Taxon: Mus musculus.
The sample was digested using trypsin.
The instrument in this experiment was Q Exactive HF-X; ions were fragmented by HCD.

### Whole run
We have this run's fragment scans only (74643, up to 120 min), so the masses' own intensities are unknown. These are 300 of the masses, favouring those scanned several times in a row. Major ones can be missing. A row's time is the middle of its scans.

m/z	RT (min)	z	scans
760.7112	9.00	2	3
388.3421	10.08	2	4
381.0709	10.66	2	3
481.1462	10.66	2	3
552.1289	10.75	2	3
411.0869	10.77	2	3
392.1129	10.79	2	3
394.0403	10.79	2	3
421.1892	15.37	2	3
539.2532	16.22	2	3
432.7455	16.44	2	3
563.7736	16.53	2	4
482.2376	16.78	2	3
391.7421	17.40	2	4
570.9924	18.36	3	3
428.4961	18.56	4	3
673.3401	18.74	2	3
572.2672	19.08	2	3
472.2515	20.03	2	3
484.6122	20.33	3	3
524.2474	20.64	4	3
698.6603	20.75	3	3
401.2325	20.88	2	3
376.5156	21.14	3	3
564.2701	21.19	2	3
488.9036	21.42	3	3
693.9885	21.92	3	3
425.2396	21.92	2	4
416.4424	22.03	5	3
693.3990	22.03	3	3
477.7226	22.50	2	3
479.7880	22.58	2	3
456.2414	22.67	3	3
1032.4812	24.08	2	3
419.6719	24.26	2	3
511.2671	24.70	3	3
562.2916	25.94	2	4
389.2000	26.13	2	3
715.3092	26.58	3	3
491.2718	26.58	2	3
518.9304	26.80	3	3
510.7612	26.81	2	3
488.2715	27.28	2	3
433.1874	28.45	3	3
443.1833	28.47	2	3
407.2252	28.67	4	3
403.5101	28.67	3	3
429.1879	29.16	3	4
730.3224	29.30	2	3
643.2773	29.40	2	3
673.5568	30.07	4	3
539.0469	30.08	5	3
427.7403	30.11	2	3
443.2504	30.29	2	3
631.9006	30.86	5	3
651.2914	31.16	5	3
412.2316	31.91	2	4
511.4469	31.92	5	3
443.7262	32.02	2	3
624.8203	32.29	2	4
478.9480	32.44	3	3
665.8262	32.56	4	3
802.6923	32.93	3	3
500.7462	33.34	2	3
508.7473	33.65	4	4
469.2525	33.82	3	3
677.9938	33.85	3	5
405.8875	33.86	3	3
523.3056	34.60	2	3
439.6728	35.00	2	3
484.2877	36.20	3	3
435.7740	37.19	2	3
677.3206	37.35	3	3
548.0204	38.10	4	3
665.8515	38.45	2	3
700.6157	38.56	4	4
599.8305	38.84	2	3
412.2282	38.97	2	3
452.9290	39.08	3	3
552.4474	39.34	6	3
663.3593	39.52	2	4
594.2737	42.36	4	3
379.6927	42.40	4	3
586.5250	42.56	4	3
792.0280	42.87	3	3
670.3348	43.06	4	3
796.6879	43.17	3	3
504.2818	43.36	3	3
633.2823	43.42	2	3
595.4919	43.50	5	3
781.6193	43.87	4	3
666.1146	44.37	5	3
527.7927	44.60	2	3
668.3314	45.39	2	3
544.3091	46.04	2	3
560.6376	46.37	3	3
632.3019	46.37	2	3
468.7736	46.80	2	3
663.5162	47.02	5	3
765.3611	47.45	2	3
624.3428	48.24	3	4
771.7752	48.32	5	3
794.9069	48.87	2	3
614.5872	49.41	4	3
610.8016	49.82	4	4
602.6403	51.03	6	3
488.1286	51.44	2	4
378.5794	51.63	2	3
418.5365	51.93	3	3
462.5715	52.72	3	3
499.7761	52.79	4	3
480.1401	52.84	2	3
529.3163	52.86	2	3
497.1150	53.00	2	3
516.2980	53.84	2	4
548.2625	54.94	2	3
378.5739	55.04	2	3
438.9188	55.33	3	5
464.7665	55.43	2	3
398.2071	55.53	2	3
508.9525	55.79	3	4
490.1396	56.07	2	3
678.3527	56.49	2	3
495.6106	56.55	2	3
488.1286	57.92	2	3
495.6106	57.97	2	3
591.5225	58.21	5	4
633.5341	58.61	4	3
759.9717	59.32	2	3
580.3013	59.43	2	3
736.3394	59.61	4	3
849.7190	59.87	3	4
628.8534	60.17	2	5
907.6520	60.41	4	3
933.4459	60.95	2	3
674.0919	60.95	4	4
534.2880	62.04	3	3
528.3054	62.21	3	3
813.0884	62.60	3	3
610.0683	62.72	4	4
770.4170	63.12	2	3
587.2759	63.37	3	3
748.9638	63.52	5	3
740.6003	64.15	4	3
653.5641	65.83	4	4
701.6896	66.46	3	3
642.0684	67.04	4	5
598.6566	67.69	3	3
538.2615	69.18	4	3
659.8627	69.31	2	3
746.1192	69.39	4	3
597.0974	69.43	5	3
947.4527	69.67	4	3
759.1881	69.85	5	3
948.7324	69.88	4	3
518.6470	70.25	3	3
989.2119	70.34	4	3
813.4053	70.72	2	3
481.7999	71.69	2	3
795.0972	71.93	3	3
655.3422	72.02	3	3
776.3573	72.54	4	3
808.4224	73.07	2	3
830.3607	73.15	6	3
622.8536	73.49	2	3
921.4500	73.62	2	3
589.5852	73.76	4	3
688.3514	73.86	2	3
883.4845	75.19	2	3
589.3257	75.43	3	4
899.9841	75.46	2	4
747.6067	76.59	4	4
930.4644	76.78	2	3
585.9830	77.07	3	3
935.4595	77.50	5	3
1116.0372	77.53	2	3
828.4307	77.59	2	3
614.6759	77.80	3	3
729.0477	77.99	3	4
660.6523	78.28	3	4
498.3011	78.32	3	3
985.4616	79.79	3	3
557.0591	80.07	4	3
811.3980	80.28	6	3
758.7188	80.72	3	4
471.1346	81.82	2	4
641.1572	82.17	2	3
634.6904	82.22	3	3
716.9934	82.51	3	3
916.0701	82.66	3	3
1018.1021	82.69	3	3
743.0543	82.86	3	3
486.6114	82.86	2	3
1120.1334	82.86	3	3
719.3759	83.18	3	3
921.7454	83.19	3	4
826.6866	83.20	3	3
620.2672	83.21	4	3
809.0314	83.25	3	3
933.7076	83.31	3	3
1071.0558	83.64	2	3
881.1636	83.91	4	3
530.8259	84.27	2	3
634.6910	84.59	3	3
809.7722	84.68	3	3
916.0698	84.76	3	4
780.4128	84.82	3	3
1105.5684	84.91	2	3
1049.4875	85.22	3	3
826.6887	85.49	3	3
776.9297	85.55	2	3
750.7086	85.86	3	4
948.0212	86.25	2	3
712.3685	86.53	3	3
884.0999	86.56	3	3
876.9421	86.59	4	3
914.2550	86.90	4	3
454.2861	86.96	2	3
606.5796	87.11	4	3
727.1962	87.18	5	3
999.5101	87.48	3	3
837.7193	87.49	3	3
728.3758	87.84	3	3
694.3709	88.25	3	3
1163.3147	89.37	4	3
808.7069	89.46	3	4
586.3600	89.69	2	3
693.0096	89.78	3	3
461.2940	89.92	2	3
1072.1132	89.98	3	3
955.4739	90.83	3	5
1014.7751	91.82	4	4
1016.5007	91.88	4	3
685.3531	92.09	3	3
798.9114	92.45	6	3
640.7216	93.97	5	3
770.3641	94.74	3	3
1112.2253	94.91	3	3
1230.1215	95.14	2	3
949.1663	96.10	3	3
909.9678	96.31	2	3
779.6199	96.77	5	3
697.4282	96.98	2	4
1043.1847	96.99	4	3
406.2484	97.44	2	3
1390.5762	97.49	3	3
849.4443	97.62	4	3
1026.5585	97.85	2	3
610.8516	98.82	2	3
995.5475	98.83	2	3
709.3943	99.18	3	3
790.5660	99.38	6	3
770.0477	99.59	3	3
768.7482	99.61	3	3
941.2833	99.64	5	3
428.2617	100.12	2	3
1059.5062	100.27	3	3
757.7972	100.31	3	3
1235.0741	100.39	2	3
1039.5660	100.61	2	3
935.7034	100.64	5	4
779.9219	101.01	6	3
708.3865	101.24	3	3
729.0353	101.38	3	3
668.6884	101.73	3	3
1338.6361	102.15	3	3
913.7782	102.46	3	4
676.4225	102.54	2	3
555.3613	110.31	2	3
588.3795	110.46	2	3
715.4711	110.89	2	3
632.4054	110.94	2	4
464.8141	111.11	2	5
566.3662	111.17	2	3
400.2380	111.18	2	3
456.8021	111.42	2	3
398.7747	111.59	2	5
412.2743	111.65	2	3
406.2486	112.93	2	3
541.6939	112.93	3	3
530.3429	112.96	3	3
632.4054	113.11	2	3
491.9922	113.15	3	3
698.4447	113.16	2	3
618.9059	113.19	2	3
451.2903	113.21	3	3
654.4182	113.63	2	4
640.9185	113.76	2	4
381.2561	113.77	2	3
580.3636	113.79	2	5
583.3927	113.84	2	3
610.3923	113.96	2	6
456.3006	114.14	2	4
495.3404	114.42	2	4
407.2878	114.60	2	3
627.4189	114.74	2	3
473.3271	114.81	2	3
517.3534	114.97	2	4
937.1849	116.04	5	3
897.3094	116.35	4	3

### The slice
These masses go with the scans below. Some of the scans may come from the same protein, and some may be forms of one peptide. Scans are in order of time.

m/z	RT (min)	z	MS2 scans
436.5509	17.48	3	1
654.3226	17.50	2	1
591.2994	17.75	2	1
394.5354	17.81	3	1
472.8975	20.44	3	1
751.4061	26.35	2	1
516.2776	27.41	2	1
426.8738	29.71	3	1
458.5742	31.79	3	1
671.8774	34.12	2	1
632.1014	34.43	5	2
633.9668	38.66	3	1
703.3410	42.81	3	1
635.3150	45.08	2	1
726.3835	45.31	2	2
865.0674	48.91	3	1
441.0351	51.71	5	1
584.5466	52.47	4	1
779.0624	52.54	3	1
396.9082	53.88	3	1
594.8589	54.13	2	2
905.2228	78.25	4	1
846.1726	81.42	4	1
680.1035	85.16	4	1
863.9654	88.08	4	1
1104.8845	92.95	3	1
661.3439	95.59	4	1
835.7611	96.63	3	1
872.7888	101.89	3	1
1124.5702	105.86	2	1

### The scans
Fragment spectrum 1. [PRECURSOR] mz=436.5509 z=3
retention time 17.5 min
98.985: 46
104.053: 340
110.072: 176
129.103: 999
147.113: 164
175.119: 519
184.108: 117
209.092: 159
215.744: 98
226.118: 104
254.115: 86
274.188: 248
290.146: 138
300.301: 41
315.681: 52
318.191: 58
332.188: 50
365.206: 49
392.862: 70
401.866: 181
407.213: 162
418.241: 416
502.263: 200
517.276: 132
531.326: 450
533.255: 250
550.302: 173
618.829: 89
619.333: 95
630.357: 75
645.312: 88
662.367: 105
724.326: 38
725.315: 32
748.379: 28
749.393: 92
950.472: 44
Peptide: NKDSNSMIKDR 0.98
Identified fragments: 104.053 -> imm M; 175.119 -> y1; 226.118 -> b2-NH3; 290.146 -> y2; 418.241 -> y3; 531.326 -> y4; 533.255 -> y9++; 662.367 -> y5; 749.393 -> y6; 950.472 -> y8

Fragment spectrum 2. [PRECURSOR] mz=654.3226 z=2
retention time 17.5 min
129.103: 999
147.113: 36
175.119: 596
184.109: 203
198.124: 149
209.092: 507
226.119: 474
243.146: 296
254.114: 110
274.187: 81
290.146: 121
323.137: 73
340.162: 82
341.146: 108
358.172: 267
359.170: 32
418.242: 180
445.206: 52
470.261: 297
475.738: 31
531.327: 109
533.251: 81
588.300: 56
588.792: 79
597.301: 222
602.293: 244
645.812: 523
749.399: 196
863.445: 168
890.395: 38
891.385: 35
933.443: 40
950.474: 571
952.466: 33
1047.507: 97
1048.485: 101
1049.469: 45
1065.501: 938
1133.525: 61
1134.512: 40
Same neutral mass as scan 1, in a different charge state and at about the same time. The peaks in common include that scan's y1, y2, y3, y4, y6, y8 and y9++.
Peptide: NKDSNSMIKDR 0.99
Identified fragments: 175.119 -> y1; 226.119 -> b2-NH3; 243.146 -> b2; 290.146 -> y2; 340.162 -> b3-H2O; 341.146 -> b3-NH3; 358.172 -> b3; 418.242 -> y3; 445.206 -> b4; 475.738 -> y8++; 531.327 -> y4; 533.251 -> y9++; 588.300 -> y10-H2O++; 588.792 -> y10-NH3++; 597.301 -> y10++; 645.812 -> precursor-NH3++; 749.399 -> y6; 863.445 -> y7; 933.443 -> y8-NH3; 950.474 -> y8; 1065.501 -> y9; 1133.525 -> b10

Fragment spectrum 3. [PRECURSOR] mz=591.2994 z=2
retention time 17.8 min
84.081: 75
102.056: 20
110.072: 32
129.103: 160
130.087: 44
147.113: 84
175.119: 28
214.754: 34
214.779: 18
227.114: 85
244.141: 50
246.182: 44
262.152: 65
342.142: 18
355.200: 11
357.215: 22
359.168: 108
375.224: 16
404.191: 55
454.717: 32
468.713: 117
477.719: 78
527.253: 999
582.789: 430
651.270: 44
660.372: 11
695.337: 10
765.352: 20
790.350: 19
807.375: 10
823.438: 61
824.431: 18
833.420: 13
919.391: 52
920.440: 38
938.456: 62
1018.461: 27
Peptide: SRDYEREVK 0.99
Identified fragments: 84.081 -> imm K-NH3; 102.056 -> imm E; 129.103 -> y1-H2O; 130.087 -> y1-NH3; 147.113 -> y1; 227.114 -> b2-NH3; 244.141 -> b2; 246.182 -> y2; 342.142 -> b3-NH3; 357.215 -> y3-H2O; 359.168 -> b3; 375.224 -> y3; 404.191 -> b6++; 468.713 -> b7++; 582.789 -> precursor-NH3++; 651.270 -> b5; 660.372 -> y5; 790.350 -> b6-NH3; 807.375 -> b6; 823.438 -> y6; 919.391 -> b7-NH3; 920.440 -> y7-H2O; 938.456 -> y7; 1018.461 -> b8-NH3

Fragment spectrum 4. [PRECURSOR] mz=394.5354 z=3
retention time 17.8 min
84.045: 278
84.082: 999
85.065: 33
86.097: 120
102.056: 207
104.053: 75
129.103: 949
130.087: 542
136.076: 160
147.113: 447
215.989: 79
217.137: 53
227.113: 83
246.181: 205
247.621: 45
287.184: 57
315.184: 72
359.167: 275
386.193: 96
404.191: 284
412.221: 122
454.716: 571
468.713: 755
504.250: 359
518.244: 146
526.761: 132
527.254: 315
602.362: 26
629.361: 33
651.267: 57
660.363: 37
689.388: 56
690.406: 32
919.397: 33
Same neutral mass as scan 3, in a different charge state and at about the same time. Shared peaks include that scan's b3, b5, b6++, b7++, y1, y2 and y5.
Peptide: SRDYEREVK 0.99
Identified fragments: 84.045 -> imm E-H2O; 84.082 -> imm K-NH3; 102.056 -> imm E; 129.103 -> y1-H2O; 130.087 -> y1-NH3; 136.076 -> imm Y; 147.113 -> y1; 227.113 -> b2-NH3; 246.181 -> y2; 359.167 -> b3; 404.191 -> b6++; 412.221 -> y6++; 468.713 -> b7++; 518.244 -> b8++; 651.267 -> b5; 660.363 -> y5; 919.397 -> b7-NH3

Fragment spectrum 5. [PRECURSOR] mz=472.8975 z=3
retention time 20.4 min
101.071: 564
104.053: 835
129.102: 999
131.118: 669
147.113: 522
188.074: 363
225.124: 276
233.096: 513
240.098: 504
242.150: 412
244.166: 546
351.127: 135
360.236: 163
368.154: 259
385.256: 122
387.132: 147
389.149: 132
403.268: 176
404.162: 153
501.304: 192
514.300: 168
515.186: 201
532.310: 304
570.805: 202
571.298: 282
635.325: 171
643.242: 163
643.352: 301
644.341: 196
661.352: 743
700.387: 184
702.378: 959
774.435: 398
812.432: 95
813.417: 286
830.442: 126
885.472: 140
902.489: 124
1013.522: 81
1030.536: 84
Peptide: M[Oxidation]E[Dehydrated]QQQLEEQKK 0.75
Identified fragments: 101.071 -> imm Q; 104.053 -> imm M; 129.102 -> y1-H2O; 147.113 -> y1; 368.154 -> internal E[Dehydrated]QQ; 385.256 -> y3-H2O; 387.132 -> b3; 403.268 -> y3; 514.300 -> y4-H2O; 515.186 -> b4; 532.310 -> y4; 570.805 -> y9-H2O++; 571.298 -> y9-NH3++; 635.325 -> y10++; 643.242 -> b5; 643.352 -> y5-H2O; 661.352 -> y5; 774.435 -> y6; 885.472 -> y7-NH3; 902.489 -> y7; 1013.522 -> y8-NH3; 1030.536 -> y8

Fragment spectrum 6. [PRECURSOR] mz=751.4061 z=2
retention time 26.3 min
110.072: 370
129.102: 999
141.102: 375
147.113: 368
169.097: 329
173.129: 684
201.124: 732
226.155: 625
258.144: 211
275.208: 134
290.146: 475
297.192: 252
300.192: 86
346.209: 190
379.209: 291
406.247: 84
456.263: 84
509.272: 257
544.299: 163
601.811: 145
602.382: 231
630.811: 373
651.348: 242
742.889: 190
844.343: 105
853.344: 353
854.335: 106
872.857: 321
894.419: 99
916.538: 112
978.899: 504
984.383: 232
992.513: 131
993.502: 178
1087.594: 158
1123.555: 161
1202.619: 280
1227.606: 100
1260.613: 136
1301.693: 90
Peptide: SLVDGNGEKPVMKK 0.99
Identified fragments: 129.102 -> y1-H2O; 147.113 -> y1; 173.129 -> a2; 201.124 -> b2; 275.208 -> y2; 300.192 -> b3; 406.247 -> y3; 456.263 -> internal KPVM; 544.299 -> y10++; 601.811 -> y11++; 651.348 -> y12++; 742.889 -> precursor-NH3++; 1087.594 -> y10; 1202.619 -> y11; 1227.606 -> b12; 1301.693 -> y12
Another precursor seems to contribute: APKPDGPGGGPGGSHMGGNYGDDR/3 at m/z 751.66, with 169.097 -> b2; 290.146 -> y2; 297.192 -> b3; 509.272 -> b5; 853.344 -> y8; 984.383 -> y9

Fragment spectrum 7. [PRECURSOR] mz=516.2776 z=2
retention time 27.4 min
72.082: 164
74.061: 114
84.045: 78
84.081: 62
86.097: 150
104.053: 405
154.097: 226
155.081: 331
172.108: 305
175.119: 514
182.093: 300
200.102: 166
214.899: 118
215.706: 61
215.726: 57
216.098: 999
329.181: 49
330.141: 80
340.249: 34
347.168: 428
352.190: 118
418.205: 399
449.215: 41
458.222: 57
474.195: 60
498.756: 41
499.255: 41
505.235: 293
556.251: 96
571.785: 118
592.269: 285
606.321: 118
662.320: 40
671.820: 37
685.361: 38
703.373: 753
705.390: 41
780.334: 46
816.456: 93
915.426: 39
Peptide: TNLPTTSAAR 0.90
Identified fragments: 74.061 -> a1; 86.097 -> imm L/I; 175.119 -> y1; 216.098 -> b2; 329.181 -> b3; 352.190 -> y7++; 458.222 -> internal PTTSA; 606.321 -> y6; 685.361 -> y7-H2O; 703.373 -> y7; 816.456 -> y8

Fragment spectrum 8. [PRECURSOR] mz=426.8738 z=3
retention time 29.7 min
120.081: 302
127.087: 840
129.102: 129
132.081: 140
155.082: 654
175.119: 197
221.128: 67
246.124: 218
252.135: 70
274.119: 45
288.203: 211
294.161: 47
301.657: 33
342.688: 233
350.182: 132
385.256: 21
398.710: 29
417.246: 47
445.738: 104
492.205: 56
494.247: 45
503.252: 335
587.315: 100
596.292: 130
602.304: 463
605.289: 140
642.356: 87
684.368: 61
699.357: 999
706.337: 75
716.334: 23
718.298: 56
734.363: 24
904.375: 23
Peptide: SWDRESTEIR 0.99
Identified fragments: 175.119 -> y1; 246.124 -> a2; 274.119 -> b2; 288.203 -> y2; 294.161 -> y5-H2O++; 417.246 -> y3; 445.738 -> y7++; 494.247 -> y8-H2O++; 503.252 -> y8++; 587.315 -> y5-H2O; 596.292 -> y9++; 734.363 -> y6

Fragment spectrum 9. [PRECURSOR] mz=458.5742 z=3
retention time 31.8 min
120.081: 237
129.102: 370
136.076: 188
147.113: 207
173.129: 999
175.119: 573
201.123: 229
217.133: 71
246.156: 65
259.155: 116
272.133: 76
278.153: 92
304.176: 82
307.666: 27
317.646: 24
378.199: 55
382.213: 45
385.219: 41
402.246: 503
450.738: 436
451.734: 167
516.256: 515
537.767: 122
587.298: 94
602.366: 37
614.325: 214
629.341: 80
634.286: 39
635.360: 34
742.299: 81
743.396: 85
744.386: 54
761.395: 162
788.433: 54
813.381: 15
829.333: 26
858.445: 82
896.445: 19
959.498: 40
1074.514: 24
Compared with scan 6, the neutral mass is about 128.10 Da lighter. Recurring here: that scan's b2 and y1. Shifted by that mass, divided by the ion's charge: that scan's y3 to 278.153 (y2 here), y10 to 959.498 (y9 here), y11 to 1074.514 (y10 here), y11++ to 537.767 (y10++ here), y12++ to 587.298 (y11++ here).
Peptide: SLVDGNGEKPVMK 0.99
Identified fragments: 129.102 -> y1-H2O; 147.113 -> y1; 173.129 -> a2; 201.123 -> b2; 278.153 -> y2; 537.767 -> y10++; 587.298 -> y11++; 602.366 -> y5; 788.433 -> y7; 959.498 -> y9; 1074.514 -> y10
Another precursor seems to contribute: RFPDLNR/2 at m/z 459.25, with 175.119 -> y1; 304.176 -> b2; 402.246 -> y3; 516.256 -> b4; 614.325 -> y5; 629.341 -> b5; 761.395 -> y6

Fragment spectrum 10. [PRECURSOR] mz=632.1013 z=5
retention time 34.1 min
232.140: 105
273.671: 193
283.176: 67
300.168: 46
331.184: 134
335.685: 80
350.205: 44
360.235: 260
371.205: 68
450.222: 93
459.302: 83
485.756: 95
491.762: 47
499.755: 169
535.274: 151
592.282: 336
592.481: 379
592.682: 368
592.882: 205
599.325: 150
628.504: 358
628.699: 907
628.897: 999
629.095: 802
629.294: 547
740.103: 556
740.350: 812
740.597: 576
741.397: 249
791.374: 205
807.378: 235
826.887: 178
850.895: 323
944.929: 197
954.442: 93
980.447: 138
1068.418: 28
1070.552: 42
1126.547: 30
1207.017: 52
Peptide: unidentified

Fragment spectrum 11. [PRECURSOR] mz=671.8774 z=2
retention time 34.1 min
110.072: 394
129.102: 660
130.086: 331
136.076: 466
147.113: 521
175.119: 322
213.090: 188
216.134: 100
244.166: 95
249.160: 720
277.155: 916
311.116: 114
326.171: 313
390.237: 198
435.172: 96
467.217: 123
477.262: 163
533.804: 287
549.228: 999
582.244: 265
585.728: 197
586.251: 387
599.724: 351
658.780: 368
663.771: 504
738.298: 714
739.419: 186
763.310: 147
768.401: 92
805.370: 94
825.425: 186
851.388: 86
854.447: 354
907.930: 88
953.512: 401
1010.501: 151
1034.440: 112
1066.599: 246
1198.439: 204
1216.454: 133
Peptide: YLIVDEGHRIK 0.99
Identified fragments: 110.072 -> imm H; 129.102 -> y1-H2O; 130.086 -> y1-NH3; 136.076 -> imm Y; 147.113 -> y1; 249.160 -> a2; 277.155 -> b2; 390.237 -> b3; 477.262 -> y8++; 533.804 -> y9++; 739.419 -> y6; 854.447 -> y7; 953.512 -> y8; 1066.599 -> y9

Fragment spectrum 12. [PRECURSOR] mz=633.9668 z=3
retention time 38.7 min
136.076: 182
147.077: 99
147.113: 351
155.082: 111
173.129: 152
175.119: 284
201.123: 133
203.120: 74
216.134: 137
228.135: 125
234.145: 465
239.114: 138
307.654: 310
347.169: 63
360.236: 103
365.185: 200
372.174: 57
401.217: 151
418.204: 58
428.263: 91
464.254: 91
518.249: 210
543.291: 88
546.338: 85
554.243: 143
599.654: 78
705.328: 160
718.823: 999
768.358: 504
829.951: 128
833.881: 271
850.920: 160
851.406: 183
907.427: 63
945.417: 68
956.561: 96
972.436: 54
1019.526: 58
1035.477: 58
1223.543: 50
Peptide: RGREDESYNISEVMSK 0.90
Identified fragments: 136.076 -> imm Y; 147.113 -> y1; 173.129 -> internal IS-CO; 201.123 -> internal IS; 216.134 -> y2-H2O; 228.135 -> internal NI; 234.145 -> y2; 307.654 -> b5++; 365.185 -> y3; 372.174 -> b6++; 464.254 -> y4; 554.243 -> b9++; 718.823 -> b12++; 768.358 -> b13++; 833.881 -> b14++

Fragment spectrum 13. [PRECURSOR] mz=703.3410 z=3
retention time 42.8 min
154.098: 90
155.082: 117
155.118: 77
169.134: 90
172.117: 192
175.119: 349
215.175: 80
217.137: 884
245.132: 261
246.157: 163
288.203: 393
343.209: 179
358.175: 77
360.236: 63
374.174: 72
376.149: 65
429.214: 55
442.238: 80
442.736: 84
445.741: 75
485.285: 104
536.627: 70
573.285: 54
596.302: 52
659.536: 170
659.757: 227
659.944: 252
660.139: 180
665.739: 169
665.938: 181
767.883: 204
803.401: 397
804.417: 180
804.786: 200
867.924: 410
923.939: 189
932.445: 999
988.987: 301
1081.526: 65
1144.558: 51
Against scan 8, the neutral mass is about 829.40 Da heavier. The peaks in common include that scan's y1, y2 and y7++.
Peptide: MLEEAQKSWDRESTEIR 0.99
Identified fragments: 175.119 -> y1; 217.137 -> a2; 245.132 -> b2; 288.203 -> y2; 374.174 -> b3; 445.741 -> y7++; 767.883 -> y12++; 803.401 -> y13++; 867.924 -> y14++; 923.939 -> y15-NH3++; 932.445 -> y15++; 988.987 -> y16++

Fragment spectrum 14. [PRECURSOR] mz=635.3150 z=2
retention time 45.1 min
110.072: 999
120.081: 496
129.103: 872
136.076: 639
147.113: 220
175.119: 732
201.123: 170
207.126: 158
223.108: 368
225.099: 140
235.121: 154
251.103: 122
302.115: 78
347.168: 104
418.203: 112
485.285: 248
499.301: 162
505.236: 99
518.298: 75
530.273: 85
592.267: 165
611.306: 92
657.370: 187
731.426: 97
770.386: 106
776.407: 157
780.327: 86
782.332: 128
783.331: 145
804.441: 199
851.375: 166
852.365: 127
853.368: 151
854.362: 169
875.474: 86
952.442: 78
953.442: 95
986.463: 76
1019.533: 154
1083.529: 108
Peptide: SYGSAFSAPGAVR 0.99
Identified fragments: 120.081 -> imm F; 136.076 -> imm Y; 175.119 -> y1; 223.108 -> a2; 251.103 -> b2; 499.301 -> y5; 657.370 -> y7; 804.441 -> y8; 875.474 -> y9; 1019.533 -> y11

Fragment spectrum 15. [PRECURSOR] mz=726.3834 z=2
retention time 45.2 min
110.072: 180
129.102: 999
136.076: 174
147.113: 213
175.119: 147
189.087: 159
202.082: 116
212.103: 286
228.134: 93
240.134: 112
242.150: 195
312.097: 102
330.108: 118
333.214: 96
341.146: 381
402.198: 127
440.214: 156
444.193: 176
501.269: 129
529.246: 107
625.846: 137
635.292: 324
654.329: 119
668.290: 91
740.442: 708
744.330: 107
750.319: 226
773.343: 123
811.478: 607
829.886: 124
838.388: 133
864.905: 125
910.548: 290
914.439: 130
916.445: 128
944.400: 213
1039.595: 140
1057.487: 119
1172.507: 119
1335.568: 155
Peptide: SNPNEVAPALQGVR 0.90
Identified fragments: 175.119 -> y1; 202.082 -> b2; 240.134 -> internal APA; 341.146 -> internal PNE; 440.214 -> internal PNEV; 625.846 -> y12++; 740.442 -> y7; 811.478 -> y8; 910.548 -> y9; 1039.595 -> y10

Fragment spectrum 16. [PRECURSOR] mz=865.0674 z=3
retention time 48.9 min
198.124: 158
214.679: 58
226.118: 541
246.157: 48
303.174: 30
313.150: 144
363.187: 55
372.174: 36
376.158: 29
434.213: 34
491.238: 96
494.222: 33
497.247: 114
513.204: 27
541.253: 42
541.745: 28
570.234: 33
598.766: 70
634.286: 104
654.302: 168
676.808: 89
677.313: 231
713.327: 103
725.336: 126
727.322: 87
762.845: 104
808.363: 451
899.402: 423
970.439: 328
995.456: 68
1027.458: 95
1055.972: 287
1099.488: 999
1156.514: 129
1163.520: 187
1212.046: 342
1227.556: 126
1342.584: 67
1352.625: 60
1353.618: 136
Peptide: AVPQSGGTGRPQDDAWASSAYGMGAR 0.99
Identified fragments: 198.124 -> internal PQ-CO; 226.118 -> internal PQ; 246.157 -> y2; 303.174 -> y3; 313.150 -> internal PQS; 434.213 -> y4; 491.238 -> y5; 497.247 -> internal RPQD; 654.302 -> y6; 725.336 -> y7; 808.363 -> y24+++; 899.402 -> y9; 970.439 -> y10; 1027.458 -> y20++; 1055.972 -> y21++; 1099.488 -> y22++; 1156.514 -> y11; 1163.520 -> y23++; 1212.046 -> y24++; 1227.556 -> y12; 1342.584 -> y13

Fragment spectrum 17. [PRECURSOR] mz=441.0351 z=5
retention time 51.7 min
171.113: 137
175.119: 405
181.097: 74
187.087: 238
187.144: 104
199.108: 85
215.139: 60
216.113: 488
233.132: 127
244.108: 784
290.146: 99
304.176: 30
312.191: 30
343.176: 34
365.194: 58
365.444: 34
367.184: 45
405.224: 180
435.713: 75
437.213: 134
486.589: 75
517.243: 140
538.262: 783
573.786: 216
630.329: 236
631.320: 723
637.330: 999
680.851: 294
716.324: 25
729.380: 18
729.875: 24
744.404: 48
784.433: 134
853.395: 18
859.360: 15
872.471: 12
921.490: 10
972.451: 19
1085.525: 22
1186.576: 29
Peptide: RFTPEIPTLLYHGTREDR 0.99
Identified fragments: 175.119 -> y1; 290.146 -> y2; 304.176 -> b2; 312.191 -> internal IPT; 367.184 -> y6++; 405.224 -> b3; 435.713 -> y7++; 486.589 -> y12+++; 517.243 -> y8++; 573.786 -> y9++; 630.329 -> y10++; 631.320 -> b5; 680.851 -> y11++; 729.380 -> y12++; 729.875 -> y12++ 13C; 744.404 -> b6; 853.395 -> y7-NH3

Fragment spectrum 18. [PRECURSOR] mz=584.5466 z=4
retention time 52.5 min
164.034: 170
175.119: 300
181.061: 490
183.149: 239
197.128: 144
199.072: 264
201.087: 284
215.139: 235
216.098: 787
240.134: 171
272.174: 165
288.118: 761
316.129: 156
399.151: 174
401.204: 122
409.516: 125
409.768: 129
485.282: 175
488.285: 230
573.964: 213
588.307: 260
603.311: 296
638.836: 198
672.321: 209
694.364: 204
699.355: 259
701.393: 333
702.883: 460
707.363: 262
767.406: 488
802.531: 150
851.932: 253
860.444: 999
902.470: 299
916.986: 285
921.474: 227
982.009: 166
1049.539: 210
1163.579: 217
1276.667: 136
Peptide: SQSAEIWEKLNFGNKDQNVK 0.99
Identified fragments: 199.072 -> b2-NH3; 201.087 -> internal AE; 216.098 -> b2; 288.118 -> internal SAE; 316.129 -> internal WE; 401.204 -> internal SAEI; 488.285 -> y4; 573.964 -> y14+++; 603.311 -> y5; 638.836 -> y11++; 694.364 -> y12-NH3++; 702.883 -> y12++; 707.363 -> y18+++; 767.406 -> y13++; 851.932 -> y14-NH3++; 860.444 -> y14++; 902.470 -> y8; 916.986 -> y15++; 1049.539 -> y9; 1163.579 -> y10; 1276.667 -> y11

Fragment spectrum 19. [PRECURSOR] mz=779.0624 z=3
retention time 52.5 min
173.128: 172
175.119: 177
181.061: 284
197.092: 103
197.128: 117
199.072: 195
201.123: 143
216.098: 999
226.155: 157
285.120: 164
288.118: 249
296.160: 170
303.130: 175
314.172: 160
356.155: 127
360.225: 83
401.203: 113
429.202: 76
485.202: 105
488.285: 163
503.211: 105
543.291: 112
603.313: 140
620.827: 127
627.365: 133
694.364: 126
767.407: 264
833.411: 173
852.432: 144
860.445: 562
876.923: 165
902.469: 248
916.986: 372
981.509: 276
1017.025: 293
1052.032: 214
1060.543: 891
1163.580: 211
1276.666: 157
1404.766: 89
The same neutral mass as scan 18, at another charge and at about the same time. Recurring here: that scan's y4, y5, y8, y10, y11, y13++, y14++ and y15++.
Peptide: SQSAEIWEKLNFGNKDQNVK 0.99
Identified fragments: 199.072 -> b2-NH3; 216.098 -> b2; 285.120 -> b3-H2O; 288.118 -> internal SAE; 296.160 -> internal AEI-H2O; 303.130 -> b3; 314.172 -> internal AEI; 356.155 -> b4-H2O; 360.225 -> y3; 401.203 -> internal SAEI; 485.202 -> b5-H2O; 488.285 -> y4; 503.211 -> b5; 603.313 -> y5; 767.407 -> y13++; 860.445 -> y14++; 902.469 -> y8; 916.986 -> y15++; 981.509 -> y16++; 1017.025 -> y17++; 1052.032 -> y18-NH3++; 1060.543 -> y18++; 1163.580 -> y10; 1276.666 -> y11; 1404.766 -> y12

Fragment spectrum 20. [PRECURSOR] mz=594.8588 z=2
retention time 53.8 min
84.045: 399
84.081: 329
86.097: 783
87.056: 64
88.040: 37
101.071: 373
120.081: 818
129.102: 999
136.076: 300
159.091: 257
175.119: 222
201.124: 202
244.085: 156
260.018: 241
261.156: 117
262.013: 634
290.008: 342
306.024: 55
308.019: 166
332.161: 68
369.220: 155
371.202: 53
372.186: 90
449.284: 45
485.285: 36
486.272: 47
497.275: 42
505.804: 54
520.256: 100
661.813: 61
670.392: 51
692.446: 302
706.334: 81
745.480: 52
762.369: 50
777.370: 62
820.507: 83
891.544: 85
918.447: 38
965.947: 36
Peptide: SPLAQPILPPR 0.90; SLPAQPILPPR 0.10
Two adjacent residues could be the other way round.
Identified fragments for the first candidate: 84.045 -> imm Q-NH3; 86.097 -> imm L/I; 101.071 -> imm Q; 175.119 -> y1; 369.220 -> b4; 497.275 -> b5; 692.446 -> y6; 820.507 -> b8; 891.544 -> y8

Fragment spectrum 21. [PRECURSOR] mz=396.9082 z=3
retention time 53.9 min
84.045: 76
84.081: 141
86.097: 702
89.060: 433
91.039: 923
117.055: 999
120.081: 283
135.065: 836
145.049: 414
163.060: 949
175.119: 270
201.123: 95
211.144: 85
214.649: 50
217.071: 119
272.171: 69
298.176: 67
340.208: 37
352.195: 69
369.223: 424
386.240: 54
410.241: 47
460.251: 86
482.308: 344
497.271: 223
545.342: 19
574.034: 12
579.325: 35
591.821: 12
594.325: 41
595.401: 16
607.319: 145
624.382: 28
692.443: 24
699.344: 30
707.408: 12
Same neutral mass as scan 20, in a different charge state and at about the same time. Shared peaks include that scan's b5, y1 and y6.
Peptide: SPLAQPILPPR 0.98
Identified fragments: 84.045 -> imm Q-NH3; 86.097 -> imm L/I; 175.119 -> y1; 272.171 -> y2; 298.176 -> b3; 352.195 -> y3-NH3; 369.223 -> y3; 410.241 -> internal PLAQ; 482.308 -> y4; 497.271 -> b5; 594.325 -> b6; 692.443 -> y6; 707.408 -> b7

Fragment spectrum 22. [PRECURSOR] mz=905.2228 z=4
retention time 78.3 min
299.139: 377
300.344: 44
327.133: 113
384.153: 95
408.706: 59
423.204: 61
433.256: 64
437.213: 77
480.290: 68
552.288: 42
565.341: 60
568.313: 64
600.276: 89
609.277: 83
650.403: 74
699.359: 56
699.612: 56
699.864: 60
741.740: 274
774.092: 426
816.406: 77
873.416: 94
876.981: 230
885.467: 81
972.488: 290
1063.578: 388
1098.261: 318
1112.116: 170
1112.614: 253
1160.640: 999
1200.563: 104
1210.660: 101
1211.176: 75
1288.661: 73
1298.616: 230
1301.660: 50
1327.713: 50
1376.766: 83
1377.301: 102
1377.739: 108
Peptide: YYGPGGGDVPVHVPPPLYPPLRPEPPQPPVSWR 0.90
Identified fragments: 299.139 -> a2; 327.133 -> b2; 384.153 -> b3; 433.256 -> internal VPVH; 568.313 -> internal PPPLY; 600.276 -> b12++; 741.740 -> y19+++; 774.092 -> y20+++; 876.981 -> y15++; 1063.578 -> y9; 1112.116 -> y19++; 1112.614 -> y19++ 13C; 1160.640 -> y20++; 1298.616 -> b13; 1376.766 -> y24++

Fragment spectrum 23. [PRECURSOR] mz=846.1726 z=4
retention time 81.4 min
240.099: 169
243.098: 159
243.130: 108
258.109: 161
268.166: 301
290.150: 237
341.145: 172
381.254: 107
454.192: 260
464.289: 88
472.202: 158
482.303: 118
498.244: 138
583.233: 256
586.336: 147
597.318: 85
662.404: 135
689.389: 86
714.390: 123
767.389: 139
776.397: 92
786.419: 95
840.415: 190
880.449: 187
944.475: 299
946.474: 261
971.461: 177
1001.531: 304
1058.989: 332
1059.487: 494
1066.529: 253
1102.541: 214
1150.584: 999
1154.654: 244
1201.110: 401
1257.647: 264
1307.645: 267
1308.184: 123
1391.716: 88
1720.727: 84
Peptide: [Acetyl]-AEQTEPAVITPAMLEEEEQLEAAGLEKERK 0.90
Identified fragments: 240.099 -> internal EQ-H2O; 243.098 -> b2; 258.109 -> internal EQ; 268.166 -> y6+++; 381.254 -> internal PAVI; 454.192 -> b4-H2O; 472.202 -> b4; 482.303 -> internal PAVIT; 583.233 -> b5-H2O; 689.389 -> y5; 767.389 -> y20+++; 944.475 -> y16++; 1066.529 -> y18++; 1150.584 -> y20++; 1201.110 -> y21++; 1257.647 -> y22++

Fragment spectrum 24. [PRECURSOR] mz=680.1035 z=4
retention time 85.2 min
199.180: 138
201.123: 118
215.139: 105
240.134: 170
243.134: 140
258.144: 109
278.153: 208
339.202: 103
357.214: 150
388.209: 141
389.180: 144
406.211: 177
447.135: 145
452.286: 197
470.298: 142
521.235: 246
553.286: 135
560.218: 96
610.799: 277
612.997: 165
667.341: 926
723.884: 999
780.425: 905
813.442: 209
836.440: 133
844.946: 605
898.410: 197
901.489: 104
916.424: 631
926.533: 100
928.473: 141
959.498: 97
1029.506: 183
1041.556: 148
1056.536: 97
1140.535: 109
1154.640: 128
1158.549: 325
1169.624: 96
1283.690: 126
Peptide: EKVISDEDLELLLDRSDLIDQMK 0.99
Identified fragments: 201.123 -> internal IS; 215.139 -> internal LE-CO; 240.134 -> b2-H2O; 243.134 -> internal LE; 258.144 -> b2; 278.153 -> y2; 339.202 -> b3-H2O; 357.214 -> b3; 389.180 -> y3-NH3; 406.211 -> y3; 447.135 -> internal SDED; 452.286 -> b4-H2O; 470.298 -> b4; 521.235 -> y4; 553.286 -> y9++; 610.799 -> y10++; 667.341 -> y11++; 723.884 -> y12++; 780.425 -> y13++; 836.440 -> y14-NH3++; 844.946 -> y14++; 898.410 -> b8-H2O; 901.489 -> y15++; 916.424 -> b8; 1029.506 -> b9; 1140.535 -> b10-H2O; 1158.549 -> b10

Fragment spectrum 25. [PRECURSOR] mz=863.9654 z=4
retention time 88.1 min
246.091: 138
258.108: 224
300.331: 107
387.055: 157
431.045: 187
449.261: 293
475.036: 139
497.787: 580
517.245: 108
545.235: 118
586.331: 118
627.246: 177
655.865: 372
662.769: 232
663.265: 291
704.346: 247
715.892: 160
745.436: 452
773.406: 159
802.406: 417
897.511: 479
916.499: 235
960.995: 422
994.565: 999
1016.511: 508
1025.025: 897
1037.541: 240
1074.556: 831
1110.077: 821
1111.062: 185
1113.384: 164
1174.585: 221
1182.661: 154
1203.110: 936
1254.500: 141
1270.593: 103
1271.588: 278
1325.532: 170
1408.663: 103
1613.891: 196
Peptide: ETFVLKDSPVRDLLPTVSSWSTPPPSSLAGLR 0.60
Identified fragments: 449.261 -> y9++; 497.787 -> y10++; 897.511 -> y9; 994.565 -> y10; 1182.661 -> y12; 1613.891 -> b14

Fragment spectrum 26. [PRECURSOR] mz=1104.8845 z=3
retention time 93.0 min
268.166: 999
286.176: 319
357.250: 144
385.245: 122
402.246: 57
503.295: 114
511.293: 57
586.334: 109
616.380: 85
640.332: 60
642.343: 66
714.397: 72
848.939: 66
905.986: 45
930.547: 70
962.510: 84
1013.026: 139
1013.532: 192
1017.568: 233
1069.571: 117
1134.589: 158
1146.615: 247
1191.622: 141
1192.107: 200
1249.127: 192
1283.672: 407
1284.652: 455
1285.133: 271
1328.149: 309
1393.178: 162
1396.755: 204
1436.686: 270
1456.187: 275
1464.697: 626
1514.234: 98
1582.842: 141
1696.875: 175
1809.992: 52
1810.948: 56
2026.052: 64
Peptide: ATLVGSESADDELTNLNWLHESSNLLTNLR 0.99
Identified fragments: 268.166 -> b3-H2O; 286.176 -> b3; 357.250 -> a4; 385.245 -> b4; 402.246 -> y3; 503.295 -> y4; 511.293 -> b6-H2O; 616.380 -> y5; 640.332 -> b7-H2O; 642.343 -> y11++; 848.939 -> y14++; 930.547 -> y8; 962.510 -> y16++; 1013.026 -> y17++; 1013.532 -> y17++ 13C; 1017.568 -> y9; 1069.571 -> y18++; 1146.615 -> y10; 1191.622 -> y20++; 1249.127 -> y21++; 1283.672 -> y11; 1284.652 -> y22++; 1328.149 -> y23++; 1396.755 -> y12; 1456.187 -> b27++; 1464.697 -> y26++; 1514.234 -> y27++; 1582.842 -> y13; 1696.875 -> y14; 1809.992 -> y15

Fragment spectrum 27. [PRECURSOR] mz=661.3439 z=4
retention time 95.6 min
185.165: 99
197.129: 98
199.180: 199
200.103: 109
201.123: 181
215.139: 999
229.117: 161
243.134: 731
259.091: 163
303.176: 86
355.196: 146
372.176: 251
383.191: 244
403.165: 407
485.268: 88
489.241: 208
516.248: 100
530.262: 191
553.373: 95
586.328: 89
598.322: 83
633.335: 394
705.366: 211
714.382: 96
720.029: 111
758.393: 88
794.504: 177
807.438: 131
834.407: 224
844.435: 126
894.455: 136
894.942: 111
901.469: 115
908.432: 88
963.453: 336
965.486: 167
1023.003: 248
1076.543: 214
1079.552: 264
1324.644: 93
Peptide: LEEILDEANRLAAQLEECALKDR 0.90
Identified fragments: 200.103 -> internal AQ; 201.123 -> internal LD-CO; 215.139 -> a2; 229.117 -> internal LD; 243.134 -> b2; 259.091 -> internal EE; 372.176 -> b3; 485.268 -> b4; 530.262 -> y9-NH3++; 705.366 -> y6; 720.029 -> y19+++; 834.407 -> y7; 963.453 -> y8; 965.486 -> y17++; 1023.003 -> y18++; 1076.543 -> y9; 1079.552 -> y19++

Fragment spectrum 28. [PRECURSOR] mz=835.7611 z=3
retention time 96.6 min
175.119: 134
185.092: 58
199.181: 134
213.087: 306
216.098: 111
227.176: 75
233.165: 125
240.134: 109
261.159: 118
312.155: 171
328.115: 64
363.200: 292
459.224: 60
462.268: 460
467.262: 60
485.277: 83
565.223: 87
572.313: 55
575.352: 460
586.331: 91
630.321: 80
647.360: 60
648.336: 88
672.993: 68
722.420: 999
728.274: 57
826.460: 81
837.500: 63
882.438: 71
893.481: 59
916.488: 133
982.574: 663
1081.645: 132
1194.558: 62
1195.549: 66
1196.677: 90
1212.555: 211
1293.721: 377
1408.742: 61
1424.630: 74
Peptide: EKNIYSFNTDPDVFLFLVSTR 0.99
Identified fragments: 175.119 -> y1; 185.092 -> internal DP-CO; 213.087 -> internal DP; 216.098 -> internal NT; 233.165 -> internal FL-CO; 240.134 -> b2-H2O; 261.159 -> internal FL; 312.155 -> internal PDV; 328.115 -> internal DPD; 363.200 -> y3; 459.224 -> internal PDVF; 462.268 -> y4; 467.262 -> b4-H2O; 485.277 -> b4; 572.313 -> internal PDVFL; 575.352 -> y5; 630.321 -> b5-H2O; 647.360 -> y11++; 648.336 -> b5; 722.420 -> y6; 882.438 -> b7; 982.574 -> y8; 1081.645 -> y9; 1196.677 -> y10; 1212.555 -> b10; 1293.721 -> y11; 1408.742 -> y12; 1424.630 -> b12

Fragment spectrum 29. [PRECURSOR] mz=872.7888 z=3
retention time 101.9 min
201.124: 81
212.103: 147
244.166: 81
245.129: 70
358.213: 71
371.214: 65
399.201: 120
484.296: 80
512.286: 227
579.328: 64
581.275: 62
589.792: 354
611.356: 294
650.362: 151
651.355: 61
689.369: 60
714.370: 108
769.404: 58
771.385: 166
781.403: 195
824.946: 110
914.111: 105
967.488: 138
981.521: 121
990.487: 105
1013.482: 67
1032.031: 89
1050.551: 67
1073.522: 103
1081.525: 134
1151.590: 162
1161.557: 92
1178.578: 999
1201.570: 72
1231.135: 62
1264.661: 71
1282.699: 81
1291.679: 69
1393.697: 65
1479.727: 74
Peptide: GVPGPFLVCGPLSTLPNWMAEFKR 0.90
Identified fragments: 201.124 -> internal LS; 212.103 -> internal PN; 245.129 -> internal PF; 358.213 -> internal PFL; 399.201 -> internal PGPF; 512.286 -> internal PGPFL; 579.328 -> y4; 581.275 -> y9-NH3++; 589.792 -> y9++; 611.356 -> internal PGPFLV; 650.362 -> y5; 781.403 -> y6; 967.488 -> y7; 1081.525 -> y8; 1161.557 -> y9-NH3; 1178.578 -> y9

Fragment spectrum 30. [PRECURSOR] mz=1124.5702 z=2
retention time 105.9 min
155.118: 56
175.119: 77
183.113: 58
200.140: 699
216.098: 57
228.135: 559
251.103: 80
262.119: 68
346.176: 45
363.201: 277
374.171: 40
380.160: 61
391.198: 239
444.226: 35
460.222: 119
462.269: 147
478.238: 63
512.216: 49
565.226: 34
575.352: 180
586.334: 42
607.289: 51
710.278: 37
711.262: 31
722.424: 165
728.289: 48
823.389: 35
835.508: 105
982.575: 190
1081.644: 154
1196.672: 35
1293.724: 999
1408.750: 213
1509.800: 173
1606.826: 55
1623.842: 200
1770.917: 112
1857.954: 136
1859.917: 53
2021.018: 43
Relative to scan 28, this peptide measures about 257.14 Da lighter. The peaks in common include that scan's y4, y5, y6, y8, y9, y10, y11 and y12. Shifted by that mass: that scan's b4 to 228.135 (b2 here), b5 to 391.198 (b3 here).
Peptide: NIYSFNTDPDVFLFLVSTR 0.99
Identified fragments: 175.119 -> y1; 200.140 -> a2; 216.098 -> internal NT; 228.135 -> b2; 251.103 -> internal YS; 262.119 -> internal FN; 346.176 -> y3-NH3; 363.201 -> y3; 374.171 -> b3-NH3; 391.198 -> b3; 460.222 -> b4-H2O; 462.269 -> y4; 512.216 -> internal YSFN; 575.352 -> y5; 607.289 -> b5-H2O; 722.424 -> y6; 835.508 -> y7; 982.575 -> y8; 1081.644 -> y9; 1196.672 -> y10; 1293.724 -> y11; 1408.750 -> y12; 1509.800 -> y13; 1606.826 -> y14-NH3; 1623.842 -> y14; 1770.917 -> y15; 1857.954 -> y16; 2021.018 -> y17

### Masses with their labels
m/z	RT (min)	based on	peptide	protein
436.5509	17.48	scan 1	NKDSNSMIKDR	Hells
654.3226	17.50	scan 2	NKDSNSMIKDR	Hells
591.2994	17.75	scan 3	SRDYEREVK	Hells
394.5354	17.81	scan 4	SRDYEREVK	Hells
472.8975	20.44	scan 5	M[Oxidation]E[Dehydrated]QQQLEEQKK (uncertain)	Hells, if the peptide is right
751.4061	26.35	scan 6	SLVDGNGEKPVMKK	Hells
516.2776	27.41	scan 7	TNLPTTSAAR	Psrc1
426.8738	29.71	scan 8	SWDRESTEIR	Hells
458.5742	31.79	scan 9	SLVDGNGEKPVMK	Hells
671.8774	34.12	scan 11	YLIVDEGHRIK	Hells
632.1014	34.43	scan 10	unassigned	-
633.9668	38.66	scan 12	RGREDESYNISEVMSK	Hells
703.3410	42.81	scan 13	MLEEAQKSWDRESTEIR	Hells
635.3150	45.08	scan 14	SYGSAFSAPGAVR	Foxn2
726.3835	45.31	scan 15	SNPNEVAPALQGVR	Psrc1
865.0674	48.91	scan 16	AVPQSGGTGRPQDDAWASSAYGMGAR	Bag4
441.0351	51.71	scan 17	RFTPEIPTLLYHGTREDR	Hells
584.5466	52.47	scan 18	SQSAEIWEKLNFGNKDQNVK	Rsrc2
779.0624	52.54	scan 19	SQSAEIWEKLNFGNKDQNVK	Rsrc2
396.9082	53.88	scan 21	SPLAQPILPPR	Psrc1
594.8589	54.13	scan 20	SPLAQPILPPR	Psrc1
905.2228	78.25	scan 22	YYGPGGGDVPVHVPPPLYPPLRPEPPQPPVSWR	Bag4
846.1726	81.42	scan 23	[Acetyl]-AEQTEPAVITPAMLEEEEQLEAAGLEKERK	Hells
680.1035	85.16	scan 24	EKVISDEDLELLLDRSDLIDQMK	Hells
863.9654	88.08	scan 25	ETFVLKDSPVRDLLPTVSSWSTPPPSSLAGLR (uncertain)	Psrc1, if the peptide is right
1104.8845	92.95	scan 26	ATLVGSESADDELTNLNWLHESSNLLTNLR	Foxn2
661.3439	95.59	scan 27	LEEILDEANRLAAQLEECALKDR	Psrc1
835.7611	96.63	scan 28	EKNIYSFNTDPDVFLFLVSTR	Hells
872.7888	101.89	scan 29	GVPGPFLVCGPLSTLPNWMAEFKR	Hells
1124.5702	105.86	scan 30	NIYSFNTDPDVFLFLVSTR	Hells

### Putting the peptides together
- Scans 1, 2, 3, 4, 6, 8, 9, 11, 12, 13, 17, 23, 24, 28, 29 and 30: 14 peptides of Lymphocyte-specific helicase (Hells, Q60848). These scans cover residues 2-48, 98-111, 113-128, 159-169, 252-292, 333-343, 638-658, 760-768 and 772-794 of its 821 residues. Scan 5 may belong here too.
- Scans 7, 15, 20, 21 and 27: 4 peptides of Proline/serine-rich coiled-coil protein 1 (Psrc1, Q9D0P7). These scans cover residues 50-63, 74-96, 189-199 and 296-305 of its 329 residues. Scan 25 may belong here too.
- Scans 14 and 26: 2 peptides of Forkhead box N2 (Foxn2, E9Q7L6). These scans cover residues 44-73 and 271-283 of its 429 residues.
- Scans 16 and 22: 2 peptides of BAG family molecular chaperone regulator 4 (Bag4, Q8CI61). These scans cover residues 20-52 and 228-253 of its 457 residues.